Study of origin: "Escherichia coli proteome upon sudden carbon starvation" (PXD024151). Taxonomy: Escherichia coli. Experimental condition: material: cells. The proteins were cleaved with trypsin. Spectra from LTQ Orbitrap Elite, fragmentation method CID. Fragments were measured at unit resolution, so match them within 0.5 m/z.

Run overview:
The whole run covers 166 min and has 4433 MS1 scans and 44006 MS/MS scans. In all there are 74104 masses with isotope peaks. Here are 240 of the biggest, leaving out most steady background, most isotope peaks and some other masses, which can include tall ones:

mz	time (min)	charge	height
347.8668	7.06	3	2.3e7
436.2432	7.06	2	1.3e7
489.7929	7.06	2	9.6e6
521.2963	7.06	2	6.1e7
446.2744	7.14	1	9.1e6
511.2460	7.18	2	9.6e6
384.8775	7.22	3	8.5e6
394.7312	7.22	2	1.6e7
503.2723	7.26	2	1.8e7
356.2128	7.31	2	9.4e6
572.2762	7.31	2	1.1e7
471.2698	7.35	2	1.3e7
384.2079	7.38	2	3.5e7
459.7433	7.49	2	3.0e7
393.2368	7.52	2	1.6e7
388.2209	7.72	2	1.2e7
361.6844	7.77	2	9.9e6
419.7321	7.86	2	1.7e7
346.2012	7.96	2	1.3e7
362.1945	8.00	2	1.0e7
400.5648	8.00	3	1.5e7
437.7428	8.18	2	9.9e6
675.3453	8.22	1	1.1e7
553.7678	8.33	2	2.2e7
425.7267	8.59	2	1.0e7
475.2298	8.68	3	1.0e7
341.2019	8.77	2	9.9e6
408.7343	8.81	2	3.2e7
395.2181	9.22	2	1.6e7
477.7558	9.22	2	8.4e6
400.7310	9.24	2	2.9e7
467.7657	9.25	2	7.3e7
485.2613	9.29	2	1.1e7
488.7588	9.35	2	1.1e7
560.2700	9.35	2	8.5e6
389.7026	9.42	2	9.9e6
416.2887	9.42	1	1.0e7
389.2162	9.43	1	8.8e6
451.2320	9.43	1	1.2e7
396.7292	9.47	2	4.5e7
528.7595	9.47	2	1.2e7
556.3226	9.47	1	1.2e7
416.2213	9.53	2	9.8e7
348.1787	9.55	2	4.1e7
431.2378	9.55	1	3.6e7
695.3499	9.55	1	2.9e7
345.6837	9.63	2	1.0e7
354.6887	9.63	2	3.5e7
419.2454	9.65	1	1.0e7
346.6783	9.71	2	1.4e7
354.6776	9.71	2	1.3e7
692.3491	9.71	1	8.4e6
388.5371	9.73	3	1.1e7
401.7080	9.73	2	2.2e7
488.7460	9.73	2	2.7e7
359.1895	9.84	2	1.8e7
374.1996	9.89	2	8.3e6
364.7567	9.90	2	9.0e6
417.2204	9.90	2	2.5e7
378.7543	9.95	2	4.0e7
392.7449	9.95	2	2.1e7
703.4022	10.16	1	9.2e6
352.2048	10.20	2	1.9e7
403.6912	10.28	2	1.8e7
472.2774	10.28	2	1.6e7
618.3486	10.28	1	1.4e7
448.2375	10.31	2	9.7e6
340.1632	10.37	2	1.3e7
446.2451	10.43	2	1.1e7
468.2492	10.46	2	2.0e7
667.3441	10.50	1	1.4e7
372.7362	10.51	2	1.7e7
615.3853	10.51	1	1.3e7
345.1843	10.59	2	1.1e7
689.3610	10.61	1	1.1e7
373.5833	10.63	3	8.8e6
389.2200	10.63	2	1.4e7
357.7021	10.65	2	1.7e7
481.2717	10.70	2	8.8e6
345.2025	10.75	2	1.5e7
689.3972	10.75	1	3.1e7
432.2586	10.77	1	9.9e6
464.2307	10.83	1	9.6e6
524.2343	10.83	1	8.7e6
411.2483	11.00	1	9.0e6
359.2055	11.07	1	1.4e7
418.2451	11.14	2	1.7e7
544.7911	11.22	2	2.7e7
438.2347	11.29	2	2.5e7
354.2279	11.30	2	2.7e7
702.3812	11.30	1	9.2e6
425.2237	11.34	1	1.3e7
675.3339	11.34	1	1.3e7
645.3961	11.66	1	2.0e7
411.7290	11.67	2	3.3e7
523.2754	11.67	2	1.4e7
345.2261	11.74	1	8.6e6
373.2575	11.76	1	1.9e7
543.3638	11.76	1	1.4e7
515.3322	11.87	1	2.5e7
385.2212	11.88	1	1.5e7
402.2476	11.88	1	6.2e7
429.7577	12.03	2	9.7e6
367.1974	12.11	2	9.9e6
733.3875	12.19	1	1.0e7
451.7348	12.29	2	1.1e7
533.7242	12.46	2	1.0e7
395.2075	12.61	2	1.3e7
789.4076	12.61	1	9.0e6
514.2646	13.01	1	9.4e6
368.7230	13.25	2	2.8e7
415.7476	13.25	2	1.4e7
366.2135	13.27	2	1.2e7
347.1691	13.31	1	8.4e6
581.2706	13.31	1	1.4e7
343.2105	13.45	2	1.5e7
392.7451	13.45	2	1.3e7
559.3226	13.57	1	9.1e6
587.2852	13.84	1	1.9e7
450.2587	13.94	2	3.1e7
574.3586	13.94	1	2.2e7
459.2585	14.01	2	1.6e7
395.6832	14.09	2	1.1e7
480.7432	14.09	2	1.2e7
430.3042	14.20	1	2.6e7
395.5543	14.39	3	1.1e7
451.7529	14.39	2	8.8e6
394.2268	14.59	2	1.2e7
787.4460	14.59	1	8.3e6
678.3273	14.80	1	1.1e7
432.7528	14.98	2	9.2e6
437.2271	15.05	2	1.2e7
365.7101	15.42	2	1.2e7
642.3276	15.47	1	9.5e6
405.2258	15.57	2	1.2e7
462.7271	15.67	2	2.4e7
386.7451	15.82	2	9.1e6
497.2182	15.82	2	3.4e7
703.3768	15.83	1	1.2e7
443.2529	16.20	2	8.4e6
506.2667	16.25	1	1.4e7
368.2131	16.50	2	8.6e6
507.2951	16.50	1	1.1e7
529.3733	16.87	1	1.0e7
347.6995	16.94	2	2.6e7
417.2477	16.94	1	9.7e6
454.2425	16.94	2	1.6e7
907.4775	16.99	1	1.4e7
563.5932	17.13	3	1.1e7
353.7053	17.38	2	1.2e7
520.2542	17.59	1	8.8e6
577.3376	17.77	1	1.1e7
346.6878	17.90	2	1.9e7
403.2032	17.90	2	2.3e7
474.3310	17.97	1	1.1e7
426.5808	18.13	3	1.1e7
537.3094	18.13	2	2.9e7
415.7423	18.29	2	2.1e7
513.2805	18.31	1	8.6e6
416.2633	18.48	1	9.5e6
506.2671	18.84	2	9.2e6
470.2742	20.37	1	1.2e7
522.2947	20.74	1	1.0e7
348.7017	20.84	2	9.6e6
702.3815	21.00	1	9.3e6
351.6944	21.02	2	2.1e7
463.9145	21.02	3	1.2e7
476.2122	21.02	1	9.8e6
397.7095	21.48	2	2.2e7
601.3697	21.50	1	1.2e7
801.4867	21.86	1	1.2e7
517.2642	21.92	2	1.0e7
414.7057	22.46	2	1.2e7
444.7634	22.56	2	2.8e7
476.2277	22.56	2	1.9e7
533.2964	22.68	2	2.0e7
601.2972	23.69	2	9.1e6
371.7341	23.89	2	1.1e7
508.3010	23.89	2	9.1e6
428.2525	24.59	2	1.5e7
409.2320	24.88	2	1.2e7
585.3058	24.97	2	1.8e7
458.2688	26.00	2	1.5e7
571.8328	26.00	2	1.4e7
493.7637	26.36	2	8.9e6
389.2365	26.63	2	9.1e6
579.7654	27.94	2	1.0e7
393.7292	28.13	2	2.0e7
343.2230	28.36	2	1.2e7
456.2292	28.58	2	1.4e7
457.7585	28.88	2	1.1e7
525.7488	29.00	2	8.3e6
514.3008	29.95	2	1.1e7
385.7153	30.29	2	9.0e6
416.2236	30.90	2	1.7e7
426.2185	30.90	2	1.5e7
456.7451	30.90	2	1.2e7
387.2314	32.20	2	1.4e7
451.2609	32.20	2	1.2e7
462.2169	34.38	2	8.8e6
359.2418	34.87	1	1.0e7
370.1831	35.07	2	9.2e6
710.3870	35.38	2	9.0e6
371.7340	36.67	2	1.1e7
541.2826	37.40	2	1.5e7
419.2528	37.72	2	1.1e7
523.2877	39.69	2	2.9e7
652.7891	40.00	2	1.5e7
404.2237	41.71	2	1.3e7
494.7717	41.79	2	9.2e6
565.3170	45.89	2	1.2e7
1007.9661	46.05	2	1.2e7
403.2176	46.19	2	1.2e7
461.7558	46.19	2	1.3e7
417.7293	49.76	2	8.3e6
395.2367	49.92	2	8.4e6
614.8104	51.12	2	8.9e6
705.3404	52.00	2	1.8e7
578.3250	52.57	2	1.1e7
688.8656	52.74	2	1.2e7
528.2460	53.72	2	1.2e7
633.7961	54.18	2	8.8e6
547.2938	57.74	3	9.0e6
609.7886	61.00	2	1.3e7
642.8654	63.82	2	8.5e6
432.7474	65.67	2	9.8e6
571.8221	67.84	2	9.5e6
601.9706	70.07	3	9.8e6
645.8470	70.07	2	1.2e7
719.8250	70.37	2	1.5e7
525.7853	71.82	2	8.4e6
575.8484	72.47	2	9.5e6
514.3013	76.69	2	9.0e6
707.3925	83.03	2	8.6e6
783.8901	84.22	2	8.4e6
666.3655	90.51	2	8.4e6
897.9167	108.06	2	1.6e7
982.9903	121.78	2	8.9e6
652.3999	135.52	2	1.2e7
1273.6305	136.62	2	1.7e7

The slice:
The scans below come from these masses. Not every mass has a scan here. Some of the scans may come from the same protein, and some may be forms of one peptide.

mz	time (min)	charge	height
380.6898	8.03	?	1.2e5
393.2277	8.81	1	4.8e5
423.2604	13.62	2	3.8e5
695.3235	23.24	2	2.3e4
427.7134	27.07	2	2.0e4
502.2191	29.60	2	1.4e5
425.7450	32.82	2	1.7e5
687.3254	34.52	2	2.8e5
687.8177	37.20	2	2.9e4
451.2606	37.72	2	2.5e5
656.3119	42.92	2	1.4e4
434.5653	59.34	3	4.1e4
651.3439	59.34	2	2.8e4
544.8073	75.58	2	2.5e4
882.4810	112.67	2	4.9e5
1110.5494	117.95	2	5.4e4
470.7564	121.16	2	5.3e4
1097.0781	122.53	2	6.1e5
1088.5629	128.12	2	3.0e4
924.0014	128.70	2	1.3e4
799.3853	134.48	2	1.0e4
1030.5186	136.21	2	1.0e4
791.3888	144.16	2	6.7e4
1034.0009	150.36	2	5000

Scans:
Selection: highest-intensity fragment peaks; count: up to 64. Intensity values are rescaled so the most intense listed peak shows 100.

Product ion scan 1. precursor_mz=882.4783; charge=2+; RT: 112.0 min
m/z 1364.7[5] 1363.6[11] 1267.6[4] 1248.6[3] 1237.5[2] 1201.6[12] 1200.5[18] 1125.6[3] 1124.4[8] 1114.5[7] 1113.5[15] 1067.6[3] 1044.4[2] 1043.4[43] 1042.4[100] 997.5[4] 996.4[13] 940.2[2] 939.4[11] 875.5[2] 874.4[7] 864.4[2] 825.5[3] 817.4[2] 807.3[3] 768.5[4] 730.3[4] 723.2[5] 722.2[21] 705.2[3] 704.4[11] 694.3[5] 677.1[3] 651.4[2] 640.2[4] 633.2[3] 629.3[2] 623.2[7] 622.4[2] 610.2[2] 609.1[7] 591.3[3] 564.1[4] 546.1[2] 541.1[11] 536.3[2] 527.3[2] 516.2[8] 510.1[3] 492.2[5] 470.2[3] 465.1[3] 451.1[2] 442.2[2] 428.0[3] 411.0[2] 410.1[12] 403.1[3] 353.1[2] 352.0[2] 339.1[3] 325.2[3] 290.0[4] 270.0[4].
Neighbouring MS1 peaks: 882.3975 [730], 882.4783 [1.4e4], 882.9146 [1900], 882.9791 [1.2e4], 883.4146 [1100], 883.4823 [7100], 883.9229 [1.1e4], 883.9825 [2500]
Potential peptides:
  IVGMYSAPAGSTILIDR - 99%
Source protein: Inducible lysine decarboxylase (cadA, P0A9H4)
Annotation: 290.0 [y2 +DR], 403.1 [y3 +I], 516.2 [y4 +L], 629.3 [y5 +I], 730.3 [y6 +T], 817.4 [y7 +S], 874.4 [y8 +G], 1042.4 [y10 +PA], 1113.5 [y11 +A], 1200.5 [y12 +S], 1363.6 [y13 +Y], 270.0 [b3 +IVG], 564.1 [b5 +MY], 722.2 [b7 +SA], 1248.6 [b13], 546.1 [b5-H2O], 633.2 [b6-H2O], 704.4 [b7-H2O], 623.2 [a6], 694.3 [a7], 723.2 [b7 13C], 875.5 [y8 13C], 1043.4 [y10 13C], 1114.5 [y11 13C], 1201.6 [y12 13C], 1364.7 [y13 13C]

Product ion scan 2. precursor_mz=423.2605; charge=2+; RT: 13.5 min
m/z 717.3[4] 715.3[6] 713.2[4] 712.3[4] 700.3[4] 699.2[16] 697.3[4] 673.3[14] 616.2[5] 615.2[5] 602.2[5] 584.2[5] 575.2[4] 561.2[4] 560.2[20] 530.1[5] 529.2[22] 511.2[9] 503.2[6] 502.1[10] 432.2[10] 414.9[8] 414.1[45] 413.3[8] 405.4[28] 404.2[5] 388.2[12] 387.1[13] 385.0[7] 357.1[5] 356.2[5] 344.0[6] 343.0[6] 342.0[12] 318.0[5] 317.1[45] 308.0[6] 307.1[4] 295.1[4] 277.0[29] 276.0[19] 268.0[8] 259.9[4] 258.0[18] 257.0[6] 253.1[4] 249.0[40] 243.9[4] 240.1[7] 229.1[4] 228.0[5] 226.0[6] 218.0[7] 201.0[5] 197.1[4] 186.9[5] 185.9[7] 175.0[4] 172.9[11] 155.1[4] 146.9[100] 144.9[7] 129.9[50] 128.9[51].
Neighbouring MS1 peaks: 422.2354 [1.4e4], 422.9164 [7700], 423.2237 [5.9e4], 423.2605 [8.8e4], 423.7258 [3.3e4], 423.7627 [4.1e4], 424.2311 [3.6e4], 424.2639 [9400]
Potential peptides:
  ATIKDVAK - 99%
Source protein: HTH-type transcriptional repressor PurR (purR, P0ACP8)
Annotation: 146.9 [y1 +K], 218.0 [y2 +A], 317.1 [y3 +V], 432.2 [y4 +D], 560.2 [y5 +K], 673.3 [y6 +I], 172.9 [b2 +AT], 529.2 [b5 +IKD], 699.2 [b7 +VA], 128.9 [y1-H2O], 201.0 [y2-NH3], 268.0 [b3-H2O], 511.2 [b5-H2O], 144.9 [a2], 258.0 [a3], 530.1 [b5 13C], 561.2 [y5 13C], 700.3 [b7 13C]

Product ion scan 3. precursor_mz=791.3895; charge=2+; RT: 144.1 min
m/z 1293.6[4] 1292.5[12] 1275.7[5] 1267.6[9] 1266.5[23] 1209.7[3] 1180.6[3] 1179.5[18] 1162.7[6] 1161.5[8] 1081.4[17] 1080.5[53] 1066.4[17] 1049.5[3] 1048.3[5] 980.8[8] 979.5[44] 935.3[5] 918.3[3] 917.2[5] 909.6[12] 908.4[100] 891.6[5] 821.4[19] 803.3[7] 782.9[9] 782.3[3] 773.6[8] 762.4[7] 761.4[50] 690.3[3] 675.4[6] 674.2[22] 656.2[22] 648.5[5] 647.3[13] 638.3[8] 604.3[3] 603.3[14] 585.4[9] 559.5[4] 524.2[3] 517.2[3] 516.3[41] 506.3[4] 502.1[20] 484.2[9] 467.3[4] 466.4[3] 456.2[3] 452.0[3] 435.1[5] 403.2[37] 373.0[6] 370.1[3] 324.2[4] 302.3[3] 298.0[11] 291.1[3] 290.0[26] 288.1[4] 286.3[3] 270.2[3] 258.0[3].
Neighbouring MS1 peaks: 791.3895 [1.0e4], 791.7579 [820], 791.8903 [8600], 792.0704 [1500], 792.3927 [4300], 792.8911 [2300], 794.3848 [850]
Potential peptides:
  DSLGETAFNMLLDR - 99%
Source protein: HTH-type transcriptional repressor PurR (purR, P0ACP8)
Annotation: 290.0 [y2 +DR], 403.2 [y3 +L], 516.3 [y4 +L], 647.3 [y5 +M], 761.4 [y6 +N], 908.4 [y7 +F], 979.5 [y8 +A], 1080.5 [y9 +T], 1209.7 [y10 +E], 1266.5 [y11 +G], 690.3 [y12++ +L], 373.0 [b4], 502.1 [b5 +E], 603.3 [b6 +T], 674.2 [b7 +A], 821.4 [b8 +F], 935.3 [b9 +N], 1066.4 [b10 +M], 1179.5 [b11 +L], 1292.5 [b12 +L], 298.0 [b3-H2O], 484.2 [b5-H2O], 656.2 [b7-H2O], 803.3 [b8-H2O], 1048.3 [b10-H2O], 1161.5 [b11-H2O], 288.1 [a3], 517.2 [y4 13C], 604.3 [b6 13C], 648.5 [y5 13C], 762.4 [y6 13C], 909.6 [y7 13C], 1081.4 [y9 13C], 1180.6 [b11 13C], 1267.6 [y11 13C], 1293.6 [b12 13C]

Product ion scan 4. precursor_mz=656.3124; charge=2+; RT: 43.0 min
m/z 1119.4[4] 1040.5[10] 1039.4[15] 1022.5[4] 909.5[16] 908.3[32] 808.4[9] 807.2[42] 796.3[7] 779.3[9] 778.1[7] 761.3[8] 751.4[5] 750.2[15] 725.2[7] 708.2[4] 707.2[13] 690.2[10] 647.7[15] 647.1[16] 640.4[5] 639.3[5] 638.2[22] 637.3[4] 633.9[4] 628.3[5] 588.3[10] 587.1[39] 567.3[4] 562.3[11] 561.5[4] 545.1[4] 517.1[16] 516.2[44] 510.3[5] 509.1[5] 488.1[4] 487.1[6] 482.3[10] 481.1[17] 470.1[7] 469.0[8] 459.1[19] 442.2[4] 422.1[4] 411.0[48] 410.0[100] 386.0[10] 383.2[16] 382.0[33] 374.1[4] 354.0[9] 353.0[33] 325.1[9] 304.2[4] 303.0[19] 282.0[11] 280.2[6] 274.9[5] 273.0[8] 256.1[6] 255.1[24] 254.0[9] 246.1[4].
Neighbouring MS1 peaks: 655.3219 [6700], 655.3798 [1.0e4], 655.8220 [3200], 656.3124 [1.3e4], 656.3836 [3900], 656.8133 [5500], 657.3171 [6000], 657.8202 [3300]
Potential peptides:
  NGTMTGYAGGVQR - 99%
Source protein: Methylated-DNA--protein-cysteine methyltransferase (ogt, P0AFH0)
Annotation: 303.0 [y2 +QR], 459.1 [y4 +GV], 516.2 [y5 +G], 587.1 [y6 +A], 750.2 [y7 +Y], 807.2 [y8 +G], 908.3 [y9 +T], 1039.4 [y10 +M], 273.0 [b3 +NGT], 725.2 [b7], 796.3 [b8 +A], 442.2 [y4-NH3], 255.1 [b3-H2O], 386.0 [b4-H2O], 487.1 [b5-H2O], 545.1 [b6-NH3], 707.2 [b7-H2O], 1119.4 [b12-H2O], 647.1 [p-H2O++], 517.1 [y5 13C], 588.3 [y6 13C], 751.4 [y7 13C], 808.4 [y8 13C], 1040.5 [y10 13C]

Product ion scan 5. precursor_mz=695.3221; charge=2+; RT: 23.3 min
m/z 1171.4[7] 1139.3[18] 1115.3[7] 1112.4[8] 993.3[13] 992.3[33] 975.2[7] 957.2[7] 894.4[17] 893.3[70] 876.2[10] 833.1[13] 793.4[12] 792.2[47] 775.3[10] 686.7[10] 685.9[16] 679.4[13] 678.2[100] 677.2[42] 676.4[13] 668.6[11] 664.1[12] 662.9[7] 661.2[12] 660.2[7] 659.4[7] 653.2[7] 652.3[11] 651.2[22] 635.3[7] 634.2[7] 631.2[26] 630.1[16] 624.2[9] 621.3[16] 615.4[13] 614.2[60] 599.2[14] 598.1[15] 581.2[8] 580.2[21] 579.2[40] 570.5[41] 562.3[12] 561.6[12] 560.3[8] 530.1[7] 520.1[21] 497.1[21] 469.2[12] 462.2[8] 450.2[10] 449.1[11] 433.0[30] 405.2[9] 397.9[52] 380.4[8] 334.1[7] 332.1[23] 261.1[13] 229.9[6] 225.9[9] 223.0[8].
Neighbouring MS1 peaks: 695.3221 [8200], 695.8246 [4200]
Potential peptides:
  SYM(+15.99)VTNGTSTANK - 99%
Source protein: Inducible lysine decarboxylase (cadA, P0A9H4)
Annotation: 261.1 [y2 +NK], 332.1 [y3 +A], 433.0 [y4 +T], 520.1 [y5 +S], 678.2 [y7 +GT], 792.2 [y8 +N], 893.3 [y9 +T], 992.3 [y10 +V], 1139.3 [y11 +M(+15.99)], 570.5 [y11++], 397.9 [b3 +SYM(+15.99)], 497.1 [b4 +V], 598.1 [b5 +T], 957.2 [b9], 661.2 [y7-NH3], 876.2 [y9-NH3], 975.2 [y10-NH3], 1112.4 [b11-NH3], 223.0 [a2], 679.4 [y7 13C], 793.4 [y8 13C], 894.4 [y9 13C], 993.3 [y10 13C]

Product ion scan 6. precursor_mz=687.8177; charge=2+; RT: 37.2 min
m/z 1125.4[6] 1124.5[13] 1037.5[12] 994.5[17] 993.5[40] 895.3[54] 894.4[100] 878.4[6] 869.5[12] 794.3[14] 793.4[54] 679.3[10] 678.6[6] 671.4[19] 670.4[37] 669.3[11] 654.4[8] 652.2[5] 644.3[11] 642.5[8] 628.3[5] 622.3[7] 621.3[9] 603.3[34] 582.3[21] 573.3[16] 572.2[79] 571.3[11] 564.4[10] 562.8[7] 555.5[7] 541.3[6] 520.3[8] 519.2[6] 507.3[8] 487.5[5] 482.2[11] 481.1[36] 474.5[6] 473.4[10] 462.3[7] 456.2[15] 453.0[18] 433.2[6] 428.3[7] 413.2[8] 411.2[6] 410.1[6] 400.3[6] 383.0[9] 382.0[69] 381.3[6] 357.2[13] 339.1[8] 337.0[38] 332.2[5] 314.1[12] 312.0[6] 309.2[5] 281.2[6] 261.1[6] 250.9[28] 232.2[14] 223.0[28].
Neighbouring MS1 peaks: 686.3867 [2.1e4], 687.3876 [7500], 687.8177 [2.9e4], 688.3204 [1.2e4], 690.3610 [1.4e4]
Relative to scan 5, this peptide measures about 15.01 Da lighter. Shared peaks include scan 5's y2, y3, y4 and y5. Moved by the same mass, divided by the ion's charge: scan 5's y11 to 1124.5, y11++ to 562.8.
Potential peptides:
  SYMVTN(+0.98)GTSTANK - 98%
Source protein: Inducible lysine decarboxylase (cadA, P0A9H4)
Annotation: 261.1 [y2 +NK], 332.2 [y3 +A], 433.2 [y4 +T], 520.3 [y5 +S], 621.3 [y6 +T], 793.4 [y8 +N(+0.98)G], 894.4 [y9 +T], 993.5 [y10 +V], 1124.5 [y11 +M], 562.8 [y11++], 644.3 [y12++ +Y], 250.9 [b2 +SY], 382.0 [b3 +M], 481.1 [b4 +V], 582.3 [b5 +T], 314.1 [y3-H2O], 564.4 [b5-H2O], 223.0 [a2], 453.0 [a4], 383.0 [b3 13C], 482.2 [b4 13C], 794.3 [y8 13C], 895.3 [y9 13C], 994.5 [y10 13C], 1125.4 [y11 13C]

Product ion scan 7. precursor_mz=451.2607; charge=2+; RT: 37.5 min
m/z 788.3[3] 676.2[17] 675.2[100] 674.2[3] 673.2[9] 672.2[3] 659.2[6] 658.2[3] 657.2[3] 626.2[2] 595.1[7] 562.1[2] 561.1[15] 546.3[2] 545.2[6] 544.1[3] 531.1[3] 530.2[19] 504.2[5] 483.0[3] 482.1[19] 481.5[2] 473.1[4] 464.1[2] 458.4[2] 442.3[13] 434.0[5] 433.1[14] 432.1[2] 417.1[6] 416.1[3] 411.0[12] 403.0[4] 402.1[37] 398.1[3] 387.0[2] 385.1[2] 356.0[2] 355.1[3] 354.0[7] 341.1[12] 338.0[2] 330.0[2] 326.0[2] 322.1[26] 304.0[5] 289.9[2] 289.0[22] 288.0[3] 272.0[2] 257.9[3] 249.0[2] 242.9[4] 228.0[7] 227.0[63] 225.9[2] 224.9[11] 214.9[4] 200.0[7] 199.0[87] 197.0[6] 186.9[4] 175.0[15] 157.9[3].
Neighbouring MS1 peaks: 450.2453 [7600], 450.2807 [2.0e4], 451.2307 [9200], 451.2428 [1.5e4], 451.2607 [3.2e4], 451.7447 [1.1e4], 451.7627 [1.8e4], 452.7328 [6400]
Potential peptides:
  LINGSIER - 99%
Source protein: Inducible lysine decarboxylase (cadA, P0A9H4)
Annotation: 175.0 [y1 +R], 304.0 [y2 +E], 417.1 [y3 +I], 504.2 [y4 +S], 561.1 [y5 +G], 675.2 [y6 +N], 338.0 [y6++], 788.3 [y7 +I], 227.0 [b2 +LI], 341.1 [b3 +N], 398.1 [b4 +G], 544.1 [y5-NH3], 657.2 [y6-H2O], 658.2 [y6-NH3], 199.0 [a2], 442.3 [p-H2O++], 562.1 [y5 13C], 676.2 [y6 13C]

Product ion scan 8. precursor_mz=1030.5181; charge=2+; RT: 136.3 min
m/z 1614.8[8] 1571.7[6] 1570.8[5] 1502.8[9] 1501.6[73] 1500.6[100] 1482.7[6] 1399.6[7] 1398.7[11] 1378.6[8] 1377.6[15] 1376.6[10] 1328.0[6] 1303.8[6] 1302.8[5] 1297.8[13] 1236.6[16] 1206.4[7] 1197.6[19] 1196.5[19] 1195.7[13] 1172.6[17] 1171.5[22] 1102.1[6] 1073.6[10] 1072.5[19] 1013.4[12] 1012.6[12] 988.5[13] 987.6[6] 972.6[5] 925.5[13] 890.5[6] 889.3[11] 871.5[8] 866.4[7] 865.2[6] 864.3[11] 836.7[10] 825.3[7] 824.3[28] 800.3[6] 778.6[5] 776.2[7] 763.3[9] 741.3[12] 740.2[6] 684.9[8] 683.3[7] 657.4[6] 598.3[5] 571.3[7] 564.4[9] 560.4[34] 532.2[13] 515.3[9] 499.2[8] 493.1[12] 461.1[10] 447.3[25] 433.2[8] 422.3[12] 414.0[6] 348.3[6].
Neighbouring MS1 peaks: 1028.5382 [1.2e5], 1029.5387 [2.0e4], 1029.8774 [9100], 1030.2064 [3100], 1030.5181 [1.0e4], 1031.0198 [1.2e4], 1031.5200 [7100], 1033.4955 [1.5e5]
Potential peptides:
  AFEVLPTMVM(+15.99)TPYAAFQK - 99%
Source protein: Inducible lysine decarboxylase (cadA, P0A9H4)
Annotation: 422.3 [y3 +FQK], 493.1 [y4 +A], 564.4 [y5 +A], 824.3 [y7 +PY], 925.5 [y8 +T], 1072.5 [y9 +M(+15.99)], 1171.5 [y10 +V], 1500.6 [y13 +PTM], 348.3 [b3 +AFE], 447.3 [b4 +V], 560.4 [b5 +L], 657.4 [b6 +P], 889.3 [b8 +TM], 988.5 [b9 +V], 1236.6 [b11 +M(+15.99)T], 1482.7 [y13-H2O], 740.2 [b7-H2O], 871.5 [b8-H2O], 532.2 [a5], 825.3 [y7 13C], 890.5 [b8 13C], 1073.6 [y9 13C], 1172.6 [y10 13C], 1501.6 [y13 13C]

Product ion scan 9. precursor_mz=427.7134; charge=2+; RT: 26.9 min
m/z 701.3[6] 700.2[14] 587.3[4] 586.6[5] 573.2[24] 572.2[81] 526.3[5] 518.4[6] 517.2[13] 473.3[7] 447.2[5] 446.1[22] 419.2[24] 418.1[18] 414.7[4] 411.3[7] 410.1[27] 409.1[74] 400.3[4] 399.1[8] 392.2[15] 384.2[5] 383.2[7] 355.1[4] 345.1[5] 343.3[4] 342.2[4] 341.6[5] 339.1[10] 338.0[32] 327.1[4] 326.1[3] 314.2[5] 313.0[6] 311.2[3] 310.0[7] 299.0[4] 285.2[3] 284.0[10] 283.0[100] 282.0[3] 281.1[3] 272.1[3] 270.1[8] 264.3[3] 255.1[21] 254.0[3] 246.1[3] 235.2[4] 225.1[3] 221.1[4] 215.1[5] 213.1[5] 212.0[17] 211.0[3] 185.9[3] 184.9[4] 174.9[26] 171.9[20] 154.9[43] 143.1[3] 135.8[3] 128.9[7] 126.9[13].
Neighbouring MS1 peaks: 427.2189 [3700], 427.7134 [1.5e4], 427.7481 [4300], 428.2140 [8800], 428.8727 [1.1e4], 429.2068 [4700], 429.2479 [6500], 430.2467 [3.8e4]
Potential peptides:
  PGYAQYR - 70%
  PGYQAYR - 10%
The order of two neighbouring residues is in doubt.
Source protein: Bacterial type II secretion system protein E domain-containing protein (yggR, A0A0H3JI94), if the peptide is right
Annotation (first sequence): 174.9 [y1 +R], 338.0 [y2 +Y], 700.2 [y5 +YAQ], 154.9 [b2 +PG], 517.2 [b5 +YAQ], 126.9 [a2], 701.3 [y5 13C]

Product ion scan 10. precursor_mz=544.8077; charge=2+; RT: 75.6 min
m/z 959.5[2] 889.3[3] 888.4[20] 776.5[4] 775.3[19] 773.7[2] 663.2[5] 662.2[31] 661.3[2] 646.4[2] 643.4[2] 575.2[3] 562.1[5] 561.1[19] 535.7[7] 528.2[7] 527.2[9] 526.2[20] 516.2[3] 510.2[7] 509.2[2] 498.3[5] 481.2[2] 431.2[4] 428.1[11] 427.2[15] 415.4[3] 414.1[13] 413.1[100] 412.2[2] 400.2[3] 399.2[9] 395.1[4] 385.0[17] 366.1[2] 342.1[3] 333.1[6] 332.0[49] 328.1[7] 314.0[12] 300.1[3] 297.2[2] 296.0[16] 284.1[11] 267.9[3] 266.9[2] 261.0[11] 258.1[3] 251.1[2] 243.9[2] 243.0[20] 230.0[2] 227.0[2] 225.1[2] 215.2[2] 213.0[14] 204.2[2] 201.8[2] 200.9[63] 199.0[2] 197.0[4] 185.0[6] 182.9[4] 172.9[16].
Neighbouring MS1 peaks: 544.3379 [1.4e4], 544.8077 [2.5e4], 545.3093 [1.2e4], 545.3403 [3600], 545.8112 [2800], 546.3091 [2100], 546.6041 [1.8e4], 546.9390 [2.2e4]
Potential peptides:
  VTLLTPGMEK - 65%
Source protein: Inducible lysine decarboxylase (cadA, P0A9H4), if the peptide is right
Annotation: 561.1 [y5], 662.2 [y6 +T], 332.0 [y6++], 775.3 [y7 +L], 888.4 [y8 +L], 200.9 [b2 +VT], 314.0 [b3 +L], 427.2 [b4 +L], 258.1 [y2-H2O], 182.9 [b2-H2O], 296.0 [b3-H2O], 510.2 [b5-H2O], 172.9 [a2], 399.2 [a4], 535.7 [p-H2O++], 562.1 [y5 13C], 663.2 [y6 13C], 776.5 [y7 13C], 889.3 [y8 13C]

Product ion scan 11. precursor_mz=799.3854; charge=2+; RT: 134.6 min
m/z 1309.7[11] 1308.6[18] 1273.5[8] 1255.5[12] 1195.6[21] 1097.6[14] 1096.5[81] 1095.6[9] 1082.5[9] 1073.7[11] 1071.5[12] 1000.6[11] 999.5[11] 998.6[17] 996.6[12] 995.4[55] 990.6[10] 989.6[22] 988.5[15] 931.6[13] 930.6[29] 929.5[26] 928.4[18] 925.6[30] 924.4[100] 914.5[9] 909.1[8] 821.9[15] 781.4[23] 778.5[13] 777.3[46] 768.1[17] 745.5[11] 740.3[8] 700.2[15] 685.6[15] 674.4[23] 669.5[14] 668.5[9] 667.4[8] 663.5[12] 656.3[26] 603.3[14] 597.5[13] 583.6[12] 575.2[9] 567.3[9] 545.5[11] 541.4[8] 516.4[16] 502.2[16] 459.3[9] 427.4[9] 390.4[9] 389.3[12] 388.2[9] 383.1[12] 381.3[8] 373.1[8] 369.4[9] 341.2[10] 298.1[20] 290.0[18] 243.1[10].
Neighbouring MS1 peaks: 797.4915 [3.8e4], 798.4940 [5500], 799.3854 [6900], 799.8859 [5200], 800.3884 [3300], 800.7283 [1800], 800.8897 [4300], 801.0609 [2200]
Against scan 3, this peptide measures about 15.99 Da heavier. Shared peaks include that scan's b4, b5, b6, b7, y2 and y4. Moved by the same mass: that scan's b10 to 1082.5, b11 to 1195.6, b12 to 1308.6, y5 to 663.5, y6 to 777.3.
Potential peptides:
  DSLGETAFNM(+15.99)LLDR - 99%
Source protein: HTH-type transcriptional repressor PurR (purR, P0ACP8)
Annotation: 290.0 [y2 +DR], 516.4 [y4 +LL], 663.5 [y5 +M(+15.99)], 777.3 [y6 +N], 924.4 [y7 +F], 995.4 [y8 +A], 1096.5 [y9 +T], 373.1 [b4], 502.2 [b5 +E], 603.3 [b6 +T], 674.4 [b7 +A], 1082.5 [b10 +FNM(+15.99)], 1195.6 [b11 +L], 1308.6 [b12 +L], 298.1 [b3-H2O], 656.3 [b7-H2O], 575.2 [a6], 778.5 [y6 13C], 996.6 [y8 13C], 1097.6 [y9 13C], 1309.7 [b12 13C]

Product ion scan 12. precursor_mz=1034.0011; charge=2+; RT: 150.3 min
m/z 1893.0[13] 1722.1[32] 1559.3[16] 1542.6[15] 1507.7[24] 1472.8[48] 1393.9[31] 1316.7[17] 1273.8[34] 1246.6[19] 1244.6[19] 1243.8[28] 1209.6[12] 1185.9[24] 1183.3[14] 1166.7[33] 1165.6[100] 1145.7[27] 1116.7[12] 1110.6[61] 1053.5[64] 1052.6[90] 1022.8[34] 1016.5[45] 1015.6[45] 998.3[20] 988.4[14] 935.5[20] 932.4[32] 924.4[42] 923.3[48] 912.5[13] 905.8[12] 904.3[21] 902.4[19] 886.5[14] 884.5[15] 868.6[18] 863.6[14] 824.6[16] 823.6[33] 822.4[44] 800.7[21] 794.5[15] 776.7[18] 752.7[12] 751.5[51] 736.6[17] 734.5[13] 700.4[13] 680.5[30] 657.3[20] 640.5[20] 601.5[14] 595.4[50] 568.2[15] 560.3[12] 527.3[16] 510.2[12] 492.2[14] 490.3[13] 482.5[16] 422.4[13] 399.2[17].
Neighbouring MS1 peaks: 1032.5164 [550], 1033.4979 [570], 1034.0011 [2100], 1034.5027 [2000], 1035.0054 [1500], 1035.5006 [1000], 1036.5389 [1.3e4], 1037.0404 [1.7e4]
Potential peptides:
  DEEWNDIIETNLSSVFR - 90%
Source protein: 3-oxoacyl-[acyl-carrier-protein] reductase FabG (fabG, P0AEK2)
Annotation: 595.4 [y5], 822.4 [y7 +NL], 923.3 [y8 +T], 1052.6 [y9 +E], 527.3 [y9++], 1165.6 [y10 +I], 1393.9 [y12 +DI], 1507.7 [y13 +N], 560.3 [b4], 902.4 [b7 +NDI], 1015.6 [b8 +I], 1472.8 [b12], 1893.0 [b16], 657.3 [b5-NH3], 884.5 [b7-H2O], 1542.6 [b13-NH3], 1053.5 [y9 13C], 1166.7 [y10 13C]

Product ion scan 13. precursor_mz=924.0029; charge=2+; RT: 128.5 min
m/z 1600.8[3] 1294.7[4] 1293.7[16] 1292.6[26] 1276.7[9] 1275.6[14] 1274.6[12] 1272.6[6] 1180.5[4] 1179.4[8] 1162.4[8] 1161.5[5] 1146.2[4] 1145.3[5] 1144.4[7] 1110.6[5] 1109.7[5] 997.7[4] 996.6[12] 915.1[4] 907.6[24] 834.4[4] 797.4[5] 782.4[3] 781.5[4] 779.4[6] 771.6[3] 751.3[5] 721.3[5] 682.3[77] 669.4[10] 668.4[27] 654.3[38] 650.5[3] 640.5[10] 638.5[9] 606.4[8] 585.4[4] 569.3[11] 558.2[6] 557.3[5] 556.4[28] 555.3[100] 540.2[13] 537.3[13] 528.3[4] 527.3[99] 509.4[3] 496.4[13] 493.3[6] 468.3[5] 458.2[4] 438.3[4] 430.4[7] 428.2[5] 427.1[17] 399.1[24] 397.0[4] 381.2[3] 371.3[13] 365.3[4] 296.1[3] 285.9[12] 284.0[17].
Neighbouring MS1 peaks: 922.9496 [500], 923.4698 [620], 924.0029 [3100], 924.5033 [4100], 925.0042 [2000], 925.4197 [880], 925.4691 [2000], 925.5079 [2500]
Potential peptides:
  QTTDEYINTILPPLTK - 90%
Source protein: Inducible lysine decarboxylase (cadA, P0A9H4)
Annotation: 458.2 [y4], 555.3 [y5 +P], 668.4 [y6 +L], 781.5 [y7 +I], 996.6 [y9 +NT], 1109.7 [y10 +I], 1272.6 [y11 +Y], 1179.4 [b10], 1292.6 [b11 +L], 537.3 [y5-H2O], 650.5 [y6-H2O], 1600.8 [y14-NH3], 558.2 [b5-NH3], 721.3 [b6-NH3], 834.4 [b7-NH3], 1161.5 [b10-H2O], 1162.4 [b10-NH3], 1274.6 [b11-H2O], 1275.6 [b11-NH3], 915.1 [p-H2O++], 556.4 [y5 13C], 669.4 [y6 13C], 997.7 [y9 13C], 1180.5 [b10 13C], 1276.7 [b11-NH3 13C], 1293.7 [b11 13C]

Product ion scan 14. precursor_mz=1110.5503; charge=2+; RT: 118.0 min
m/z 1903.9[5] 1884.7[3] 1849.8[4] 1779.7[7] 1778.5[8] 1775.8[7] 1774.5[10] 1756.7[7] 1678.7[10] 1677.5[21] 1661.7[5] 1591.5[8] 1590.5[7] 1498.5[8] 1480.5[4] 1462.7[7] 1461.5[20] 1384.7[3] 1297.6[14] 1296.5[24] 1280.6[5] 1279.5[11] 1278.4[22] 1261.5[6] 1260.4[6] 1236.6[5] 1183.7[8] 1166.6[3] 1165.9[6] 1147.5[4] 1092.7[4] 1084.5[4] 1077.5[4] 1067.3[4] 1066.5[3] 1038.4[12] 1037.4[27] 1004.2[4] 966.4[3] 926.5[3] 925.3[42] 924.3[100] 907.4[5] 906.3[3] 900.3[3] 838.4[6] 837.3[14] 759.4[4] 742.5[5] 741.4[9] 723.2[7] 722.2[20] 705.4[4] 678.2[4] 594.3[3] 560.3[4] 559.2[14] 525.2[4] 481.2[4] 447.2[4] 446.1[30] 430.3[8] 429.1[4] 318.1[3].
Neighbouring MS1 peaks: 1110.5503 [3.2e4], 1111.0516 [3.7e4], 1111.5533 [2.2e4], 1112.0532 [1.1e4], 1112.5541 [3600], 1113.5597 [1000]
Potential peptides:
  VIGTATSEN(-17.03)GAQAISDYLGANGK - 75%
Source protein: 3-oxoacyl-[acyl-carrier-protein] reductase FabG (fabG, P0AEK2), if the peptide is right
Annotation: 318.1 [y3 +NGK], 446.1 [y5 +GA], 559.2 [y6 +L], 722.2 [y7 +Y], 837.3 [y8 +D], 924.3 [y9 +S], 1037.4 [y10 +I], 1236.6 [y12 +QA], 1461.5 [y15 +N(-17.03)GA], 1590.5 [y16 +E], 1677.5 [y17 +S], 1778.5 [y18 +T], 1849.8 [y19 +A], 1004.2 [y21++ +GT], 759.4 [b8], 1296.5 [b14], 1498.5 [b16 +SD], 1661.7 [b17 +Y], 1774.5 [b18 +L], 429.1 [y5-NH3], 906.3 [y9-H2O], 525.2 [b6-H2O], 966.4 [b11-H2O], 1278.4 [b14-H2O], 1480.5 [b16-H2O], 1756.7 [b18-H2O], 1884.7 [b20-H2O], 447.2 [y5 13C], 560.3 [y6 13C], 723.2 [y7 13C], 838.4 [y8 13C], 925.3 [y9 13C], 1038.4 [y10 13C], 1297.6 [b14 13C], 1591.5 [y16 13C], 1678.7 [y17 13C], 1779.7 [y18 13C]

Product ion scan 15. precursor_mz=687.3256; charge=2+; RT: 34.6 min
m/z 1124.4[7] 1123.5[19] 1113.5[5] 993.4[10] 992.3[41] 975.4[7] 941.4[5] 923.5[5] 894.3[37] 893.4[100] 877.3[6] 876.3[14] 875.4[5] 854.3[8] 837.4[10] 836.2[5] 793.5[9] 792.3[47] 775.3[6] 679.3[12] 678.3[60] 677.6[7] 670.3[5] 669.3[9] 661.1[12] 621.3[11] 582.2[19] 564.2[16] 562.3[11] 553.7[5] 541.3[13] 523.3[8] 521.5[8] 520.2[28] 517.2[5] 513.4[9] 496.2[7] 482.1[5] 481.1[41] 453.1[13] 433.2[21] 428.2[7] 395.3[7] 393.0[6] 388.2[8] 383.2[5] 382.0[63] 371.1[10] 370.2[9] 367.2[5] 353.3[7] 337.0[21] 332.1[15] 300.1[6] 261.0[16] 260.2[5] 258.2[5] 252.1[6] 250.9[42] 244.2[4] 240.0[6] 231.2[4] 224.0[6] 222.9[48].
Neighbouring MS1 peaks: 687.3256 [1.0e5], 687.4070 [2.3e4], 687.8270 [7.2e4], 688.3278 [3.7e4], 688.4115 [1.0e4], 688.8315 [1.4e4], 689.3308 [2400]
Against scan 6, this peptide measures about 0.98 Da lighter. The peaks in common include that scan's b3, b4, b5, y2, y3, y4, y5 and y6.
Potential peptides:
  SYMVTNGTSTANK - 99%
Source protein: Inducible lysine decarboxylase (cadA, P0A9H4)
Annotation: 261.0 [y2 +NK], 332.1 [y3 +A], 433.2 [y4 +T], 520.2 [y5 +S], 621.3 [y6 +T], 792.3 [y8 +NG], 893.4 [y9 +T], 992.3 [y10 +V], 1123.5 [y11 +M], 562.3 [y11++], 250.9 [b2 +SY], 382.0 [b3 +M], 481.1 [b4 +V], 582.2 [b5 +T], 854.3 [b8 +NGT], 941.4 [b9 +S], 1113.5 [b11 +TA], 661.1 [y7-NH3], 775.3 [y8-NH3], 875.4 [y9-H2O], 876.3 [y9-NH3], 975.4 [y10-NH3], 564.2 [b5-H2O], 836.2 [b8-H2O], 222.9 [a2], 453.1 [a4], 383.2 [b3 13C], 482.1 [b4 13C], 793.5 [y8 13C], 877.3 [y9-NH3 13C], 894.3 [y9 13C], 993.4 [y10 13C], 1124.4 [y11 13C]

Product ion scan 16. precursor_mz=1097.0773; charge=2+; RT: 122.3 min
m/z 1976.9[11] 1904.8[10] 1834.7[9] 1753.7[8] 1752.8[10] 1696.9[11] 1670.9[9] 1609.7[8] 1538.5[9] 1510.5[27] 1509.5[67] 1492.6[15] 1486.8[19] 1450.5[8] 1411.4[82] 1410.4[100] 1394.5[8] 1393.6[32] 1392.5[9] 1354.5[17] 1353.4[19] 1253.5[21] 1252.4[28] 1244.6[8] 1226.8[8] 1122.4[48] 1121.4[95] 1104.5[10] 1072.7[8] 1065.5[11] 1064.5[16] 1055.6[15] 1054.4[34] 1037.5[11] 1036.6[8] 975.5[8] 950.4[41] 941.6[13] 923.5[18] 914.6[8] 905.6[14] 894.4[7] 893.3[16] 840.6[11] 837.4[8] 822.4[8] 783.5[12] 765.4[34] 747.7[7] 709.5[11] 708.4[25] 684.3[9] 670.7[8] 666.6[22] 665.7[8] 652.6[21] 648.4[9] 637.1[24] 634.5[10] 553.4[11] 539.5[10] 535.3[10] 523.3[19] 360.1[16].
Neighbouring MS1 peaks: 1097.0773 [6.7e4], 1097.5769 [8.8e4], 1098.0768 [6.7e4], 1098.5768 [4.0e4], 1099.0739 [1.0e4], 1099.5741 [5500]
Potential peptides:
  IITIGSVVGTMGNGGQANYAAAK - 99%
Source protein: 3-oxoacyl-[acyl-carrier-protein] reductase FabG (fabG, P0AEK2)
Annotation: 360.1 [y4], 523.3 [y5 +Y], 637.1 [y6 +N], 708.4 [y7 +A], 893.3 [y9 +GQ], 950.4 [y10 +G], 1064.5 [y11 +N], 1121.4 [y12 +G], 1252.4 [y13 +M], 1353.4 [y14 +T], 1410.4 [y15 +G], 1509.5 [y16 +V], 1752.8 [y19 +GSV], 684.3 [b7], 783.5 [b8 +V], 840.6 [b9 +G], 941.6 [b10 +T], 1072.7 [b11 +M], 1670.9 [b18], 1904.8 [b20 +YA], 1392.5 [y15-H2O], 1393.6 [y15-NH3], 1492.6 [y16-NH3], 765.4 [b8-H2O], 822.4 [b9-H2O], 923.5 [b10-H2O], 1054.4 [b11-H2O], 709.5 [y7 13C], 894.4 [y9 13C], 1065.5 [y11 13C], 1122.4 [y12 13C], 1253.5 [y13 13C], 1354.5 [y14 13C], 1394.5 [y15-NH3 13C], 1411.4 [y15 13C], 1510.5 [y16 13C], 1753.7 [y19 13C]

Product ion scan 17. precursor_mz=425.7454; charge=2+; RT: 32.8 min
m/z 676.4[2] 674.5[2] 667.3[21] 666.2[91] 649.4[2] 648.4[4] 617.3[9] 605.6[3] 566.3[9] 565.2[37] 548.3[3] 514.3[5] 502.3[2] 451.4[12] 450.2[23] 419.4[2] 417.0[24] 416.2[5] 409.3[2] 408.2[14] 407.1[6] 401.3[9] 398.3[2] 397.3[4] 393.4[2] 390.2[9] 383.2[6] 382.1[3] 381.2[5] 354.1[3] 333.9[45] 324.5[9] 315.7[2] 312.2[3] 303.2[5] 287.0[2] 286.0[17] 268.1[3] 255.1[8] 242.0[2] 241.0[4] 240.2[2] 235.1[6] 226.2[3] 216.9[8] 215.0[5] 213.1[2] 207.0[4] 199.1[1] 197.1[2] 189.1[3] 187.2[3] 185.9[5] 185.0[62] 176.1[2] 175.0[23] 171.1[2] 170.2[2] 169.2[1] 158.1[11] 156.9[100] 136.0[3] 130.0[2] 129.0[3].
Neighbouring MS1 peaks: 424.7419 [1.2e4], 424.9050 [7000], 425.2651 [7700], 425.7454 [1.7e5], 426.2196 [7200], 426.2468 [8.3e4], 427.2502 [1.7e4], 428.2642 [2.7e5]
Potential peptides:
  ALTDFKR - 99%
Source protein: Inducible lysine decarboxylase (cadA, P0A9H4)
Annotation: 175.0 [y1 +R], 303.2 [y2 +K], 450.2 [y3 +F], 565.2 [y4 +D], 666.2 [y5 +T], 333.9 [y5++], 390.2 [y6++ +L], 185.0 [b2 +AL], 286.0 [b3 +T], 401.3 [b4 +D], 268.1 [b3-H2O], 383.2 [b4-H2O], 156.9 [a2 or y1-H2O], 417.0 [p-H2O++], 566.3 [y4 13C], 667.3 [y5 13C]

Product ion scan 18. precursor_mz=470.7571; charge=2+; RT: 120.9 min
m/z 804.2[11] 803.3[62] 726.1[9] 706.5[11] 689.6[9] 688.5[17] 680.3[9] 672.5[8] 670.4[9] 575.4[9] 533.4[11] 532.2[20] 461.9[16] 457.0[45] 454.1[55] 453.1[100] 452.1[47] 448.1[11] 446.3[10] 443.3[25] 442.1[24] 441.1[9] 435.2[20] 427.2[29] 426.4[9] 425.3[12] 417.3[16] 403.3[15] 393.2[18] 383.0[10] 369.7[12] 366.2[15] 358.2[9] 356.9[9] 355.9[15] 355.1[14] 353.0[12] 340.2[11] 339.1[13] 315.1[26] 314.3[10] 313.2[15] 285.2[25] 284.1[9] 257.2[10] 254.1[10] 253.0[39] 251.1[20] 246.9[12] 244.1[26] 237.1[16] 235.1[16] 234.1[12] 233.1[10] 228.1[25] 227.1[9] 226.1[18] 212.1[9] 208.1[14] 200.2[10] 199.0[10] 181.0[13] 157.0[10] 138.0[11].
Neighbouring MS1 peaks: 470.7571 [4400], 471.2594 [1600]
Potential peptides: no peptide assigned

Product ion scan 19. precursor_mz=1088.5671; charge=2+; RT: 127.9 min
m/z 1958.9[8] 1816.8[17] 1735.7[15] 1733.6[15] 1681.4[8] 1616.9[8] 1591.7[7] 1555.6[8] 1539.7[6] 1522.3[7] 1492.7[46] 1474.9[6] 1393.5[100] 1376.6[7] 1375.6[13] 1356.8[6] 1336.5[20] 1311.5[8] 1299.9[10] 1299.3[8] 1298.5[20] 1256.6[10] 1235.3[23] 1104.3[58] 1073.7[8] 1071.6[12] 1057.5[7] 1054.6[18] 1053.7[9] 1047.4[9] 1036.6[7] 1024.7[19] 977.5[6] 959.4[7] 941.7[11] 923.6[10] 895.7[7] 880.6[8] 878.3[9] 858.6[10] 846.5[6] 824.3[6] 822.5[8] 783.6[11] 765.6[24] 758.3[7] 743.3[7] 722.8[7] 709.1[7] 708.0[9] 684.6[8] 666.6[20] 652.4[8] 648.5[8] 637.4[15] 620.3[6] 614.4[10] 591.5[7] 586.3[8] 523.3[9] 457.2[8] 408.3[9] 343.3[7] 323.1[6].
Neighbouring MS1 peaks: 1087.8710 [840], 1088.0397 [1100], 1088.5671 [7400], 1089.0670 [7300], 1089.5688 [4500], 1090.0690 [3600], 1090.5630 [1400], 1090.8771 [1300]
Potential peptides:
  IITIGSVVGTMGN(-17.03)GGQANYAAAK - 45%
  IITIGSVVGTMGNGGQ(-17.03)ANYAAAK - 20%
  IITIGSVVGTMGNGGQAN(-17.03)YAAAK - 5%
Positional isomers that this scan does not fully resolve.
Source protein: 3-oxoacyl-[acyl-carrier-protein] reductase FabG (fabG, P0AEK2), if the peptide is right
Annotation (first sequence): 523.3 [y5], 637.4 [y6 +N], 708.0 [y7 +A], 1047.4 [y11], 1104.3 [y12 +G], 1235.3 [y13 +M], 1336.5 [y14 +T], 1393.5 [y15 +G], 1492.7 [y16 +V], 1591.7 [y17 +V], 1735.7 [y19 +GS], 684.6 [b7], 783.6 [b8 +V], 941.7 [b10 +GT], 1539.7 [b17], 1816.8 [b19 +NY], 1958.9 [b21 +AA], 343.3 [y4-NH3], 620.3 [y6-NH3], 1375.6 [y15-H2O], 822.5 [b9-H2O], 923.6 [b10-H2O], 1054.6 [b11-H2O]

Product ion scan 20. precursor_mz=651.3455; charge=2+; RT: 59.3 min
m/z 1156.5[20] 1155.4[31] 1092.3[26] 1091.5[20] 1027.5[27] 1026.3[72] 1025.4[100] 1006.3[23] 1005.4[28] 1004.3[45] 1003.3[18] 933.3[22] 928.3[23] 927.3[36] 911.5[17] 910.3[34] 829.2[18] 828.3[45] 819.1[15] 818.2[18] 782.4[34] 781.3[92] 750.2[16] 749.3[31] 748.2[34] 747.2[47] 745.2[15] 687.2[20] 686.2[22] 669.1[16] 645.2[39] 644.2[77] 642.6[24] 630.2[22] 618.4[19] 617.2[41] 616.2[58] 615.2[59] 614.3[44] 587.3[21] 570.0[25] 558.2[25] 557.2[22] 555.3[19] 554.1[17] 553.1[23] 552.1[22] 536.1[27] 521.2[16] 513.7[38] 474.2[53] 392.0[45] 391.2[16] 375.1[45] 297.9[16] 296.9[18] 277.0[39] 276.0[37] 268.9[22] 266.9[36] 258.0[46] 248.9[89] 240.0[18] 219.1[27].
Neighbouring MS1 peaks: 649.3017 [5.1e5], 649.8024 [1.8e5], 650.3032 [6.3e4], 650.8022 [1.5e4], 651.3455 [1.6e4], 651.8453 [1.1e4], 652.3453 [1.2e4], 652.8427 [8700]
Potential peptides:
  YLDEHGIVVEK - 99%
Source protein: Inducible lysine decarboxylase (cadA, P0A9H4)
Annotation: 276.0 [y2 +EK], 375.1 [y3 +V], 474.2 [y4 +V], 587.3 [y5 +I], 644.2 [y6 +G], 781.3 [y7 +H], 391.2 [y7++], 910.3 [y8 +E], 1025.4 [y9 +D], 277.0 [b2 +YL], 392.0 [b3 +D], 828.3 [b7], 927.3 [b8 +V], 1155.4 [b10 +VE], 248.9 [a2], 630.2 [a5], 513.7 [b9++ or y9++], 645.2 [y6 13C], 782.4 [y7 13C], 829.2 [b7 13C], 911.5 [y8 13C], 928.3 [b8 13C], 1156.5 [b10 13C]

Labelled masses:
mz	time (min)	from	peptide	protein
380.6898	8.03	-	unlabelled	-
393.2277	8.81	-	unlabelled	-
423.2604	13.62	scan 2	ATIKDVAK	purR
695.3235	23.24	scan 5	SYM(+15.99)VTNGTSTANK	cadA
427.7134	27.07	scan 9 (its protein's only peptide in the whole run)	PGYAQYR (uncertain)	yggR, if the peptide is right (rests on one peptide)
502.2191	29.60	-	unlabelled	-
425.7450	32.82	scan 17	ALTDFKR	cadA
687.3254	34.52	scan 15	SYMVTNGTSTANK	cadA
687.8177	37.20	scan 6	SYMVTN(+0.98)GTSTANK	cadA
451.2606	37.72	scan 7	LINGSIER	cadA
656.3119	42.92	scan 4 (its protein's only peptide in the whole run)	NGTMTGYAGGVQR	ogt (rests on one peptide)
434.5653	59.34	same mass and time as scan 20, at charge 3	YLDEHGIVVEK	cadA
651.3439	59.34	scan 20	YLDEHGIVVEK	cadA
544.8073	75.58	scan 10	VTLLTPGMEK (uncertain)	cadA, if the peptide is right
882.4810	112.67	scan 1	IVGMYSAPAGSTILIDR	cadA
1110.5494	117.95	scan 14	VIGTATSEN(-17.03)GAQAISDYLGANGK (uncertain)	fabG, if the peptide is right
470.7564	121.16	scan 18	unlabelled	-
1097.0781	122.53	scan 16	IITIGSVVGTMGNGGQANYAAAK	fabG
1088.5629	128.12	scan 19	IITIGSVVGTMGN(-17.03)GGQANYAAAK (only a guess)	fabG, if the peptide is right
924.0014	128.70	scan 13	QTTDEYINTILPPLTK	cadA
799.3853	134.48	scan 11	DSLGETAFNM(+15.99)LLDR	purR
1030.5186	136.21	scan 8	AFEVLPTMVM(+15.99)TPYAAFQK	cadA
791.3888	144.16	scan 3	DSLGETAFNMLLDR	purR
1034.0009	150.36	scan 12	DEEWNDIIETNLSSVFR	fabG

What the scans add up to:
- Scans 1, 5, 6, 7, 8, 13, 15, 17 and 20: 7 peptides of Inducible lysine decarboxylase (cadA, P0A9H4). These scans cover residues 119-134, 213-242, 424-431, 517-527, 552-558 and 609-626 of its 715 residues. Scan 10 may belong here too.
- Scans 2, 3 and 11: 2 peptides of HTH-type transcriptional repressor PurR (purR, P0ACP8). These scans cover residues 2-9 and 295-308 of its 341 residues.
- Scans 12 and 16: 2 peptides of 3-oxoacyl-[acyl-carrier-protein] reductase FabG (fabG, P0AEK2). These scans cover residues 100-116 and 133-155 of its 244 residues. Scans 14 and 19 may belong here too.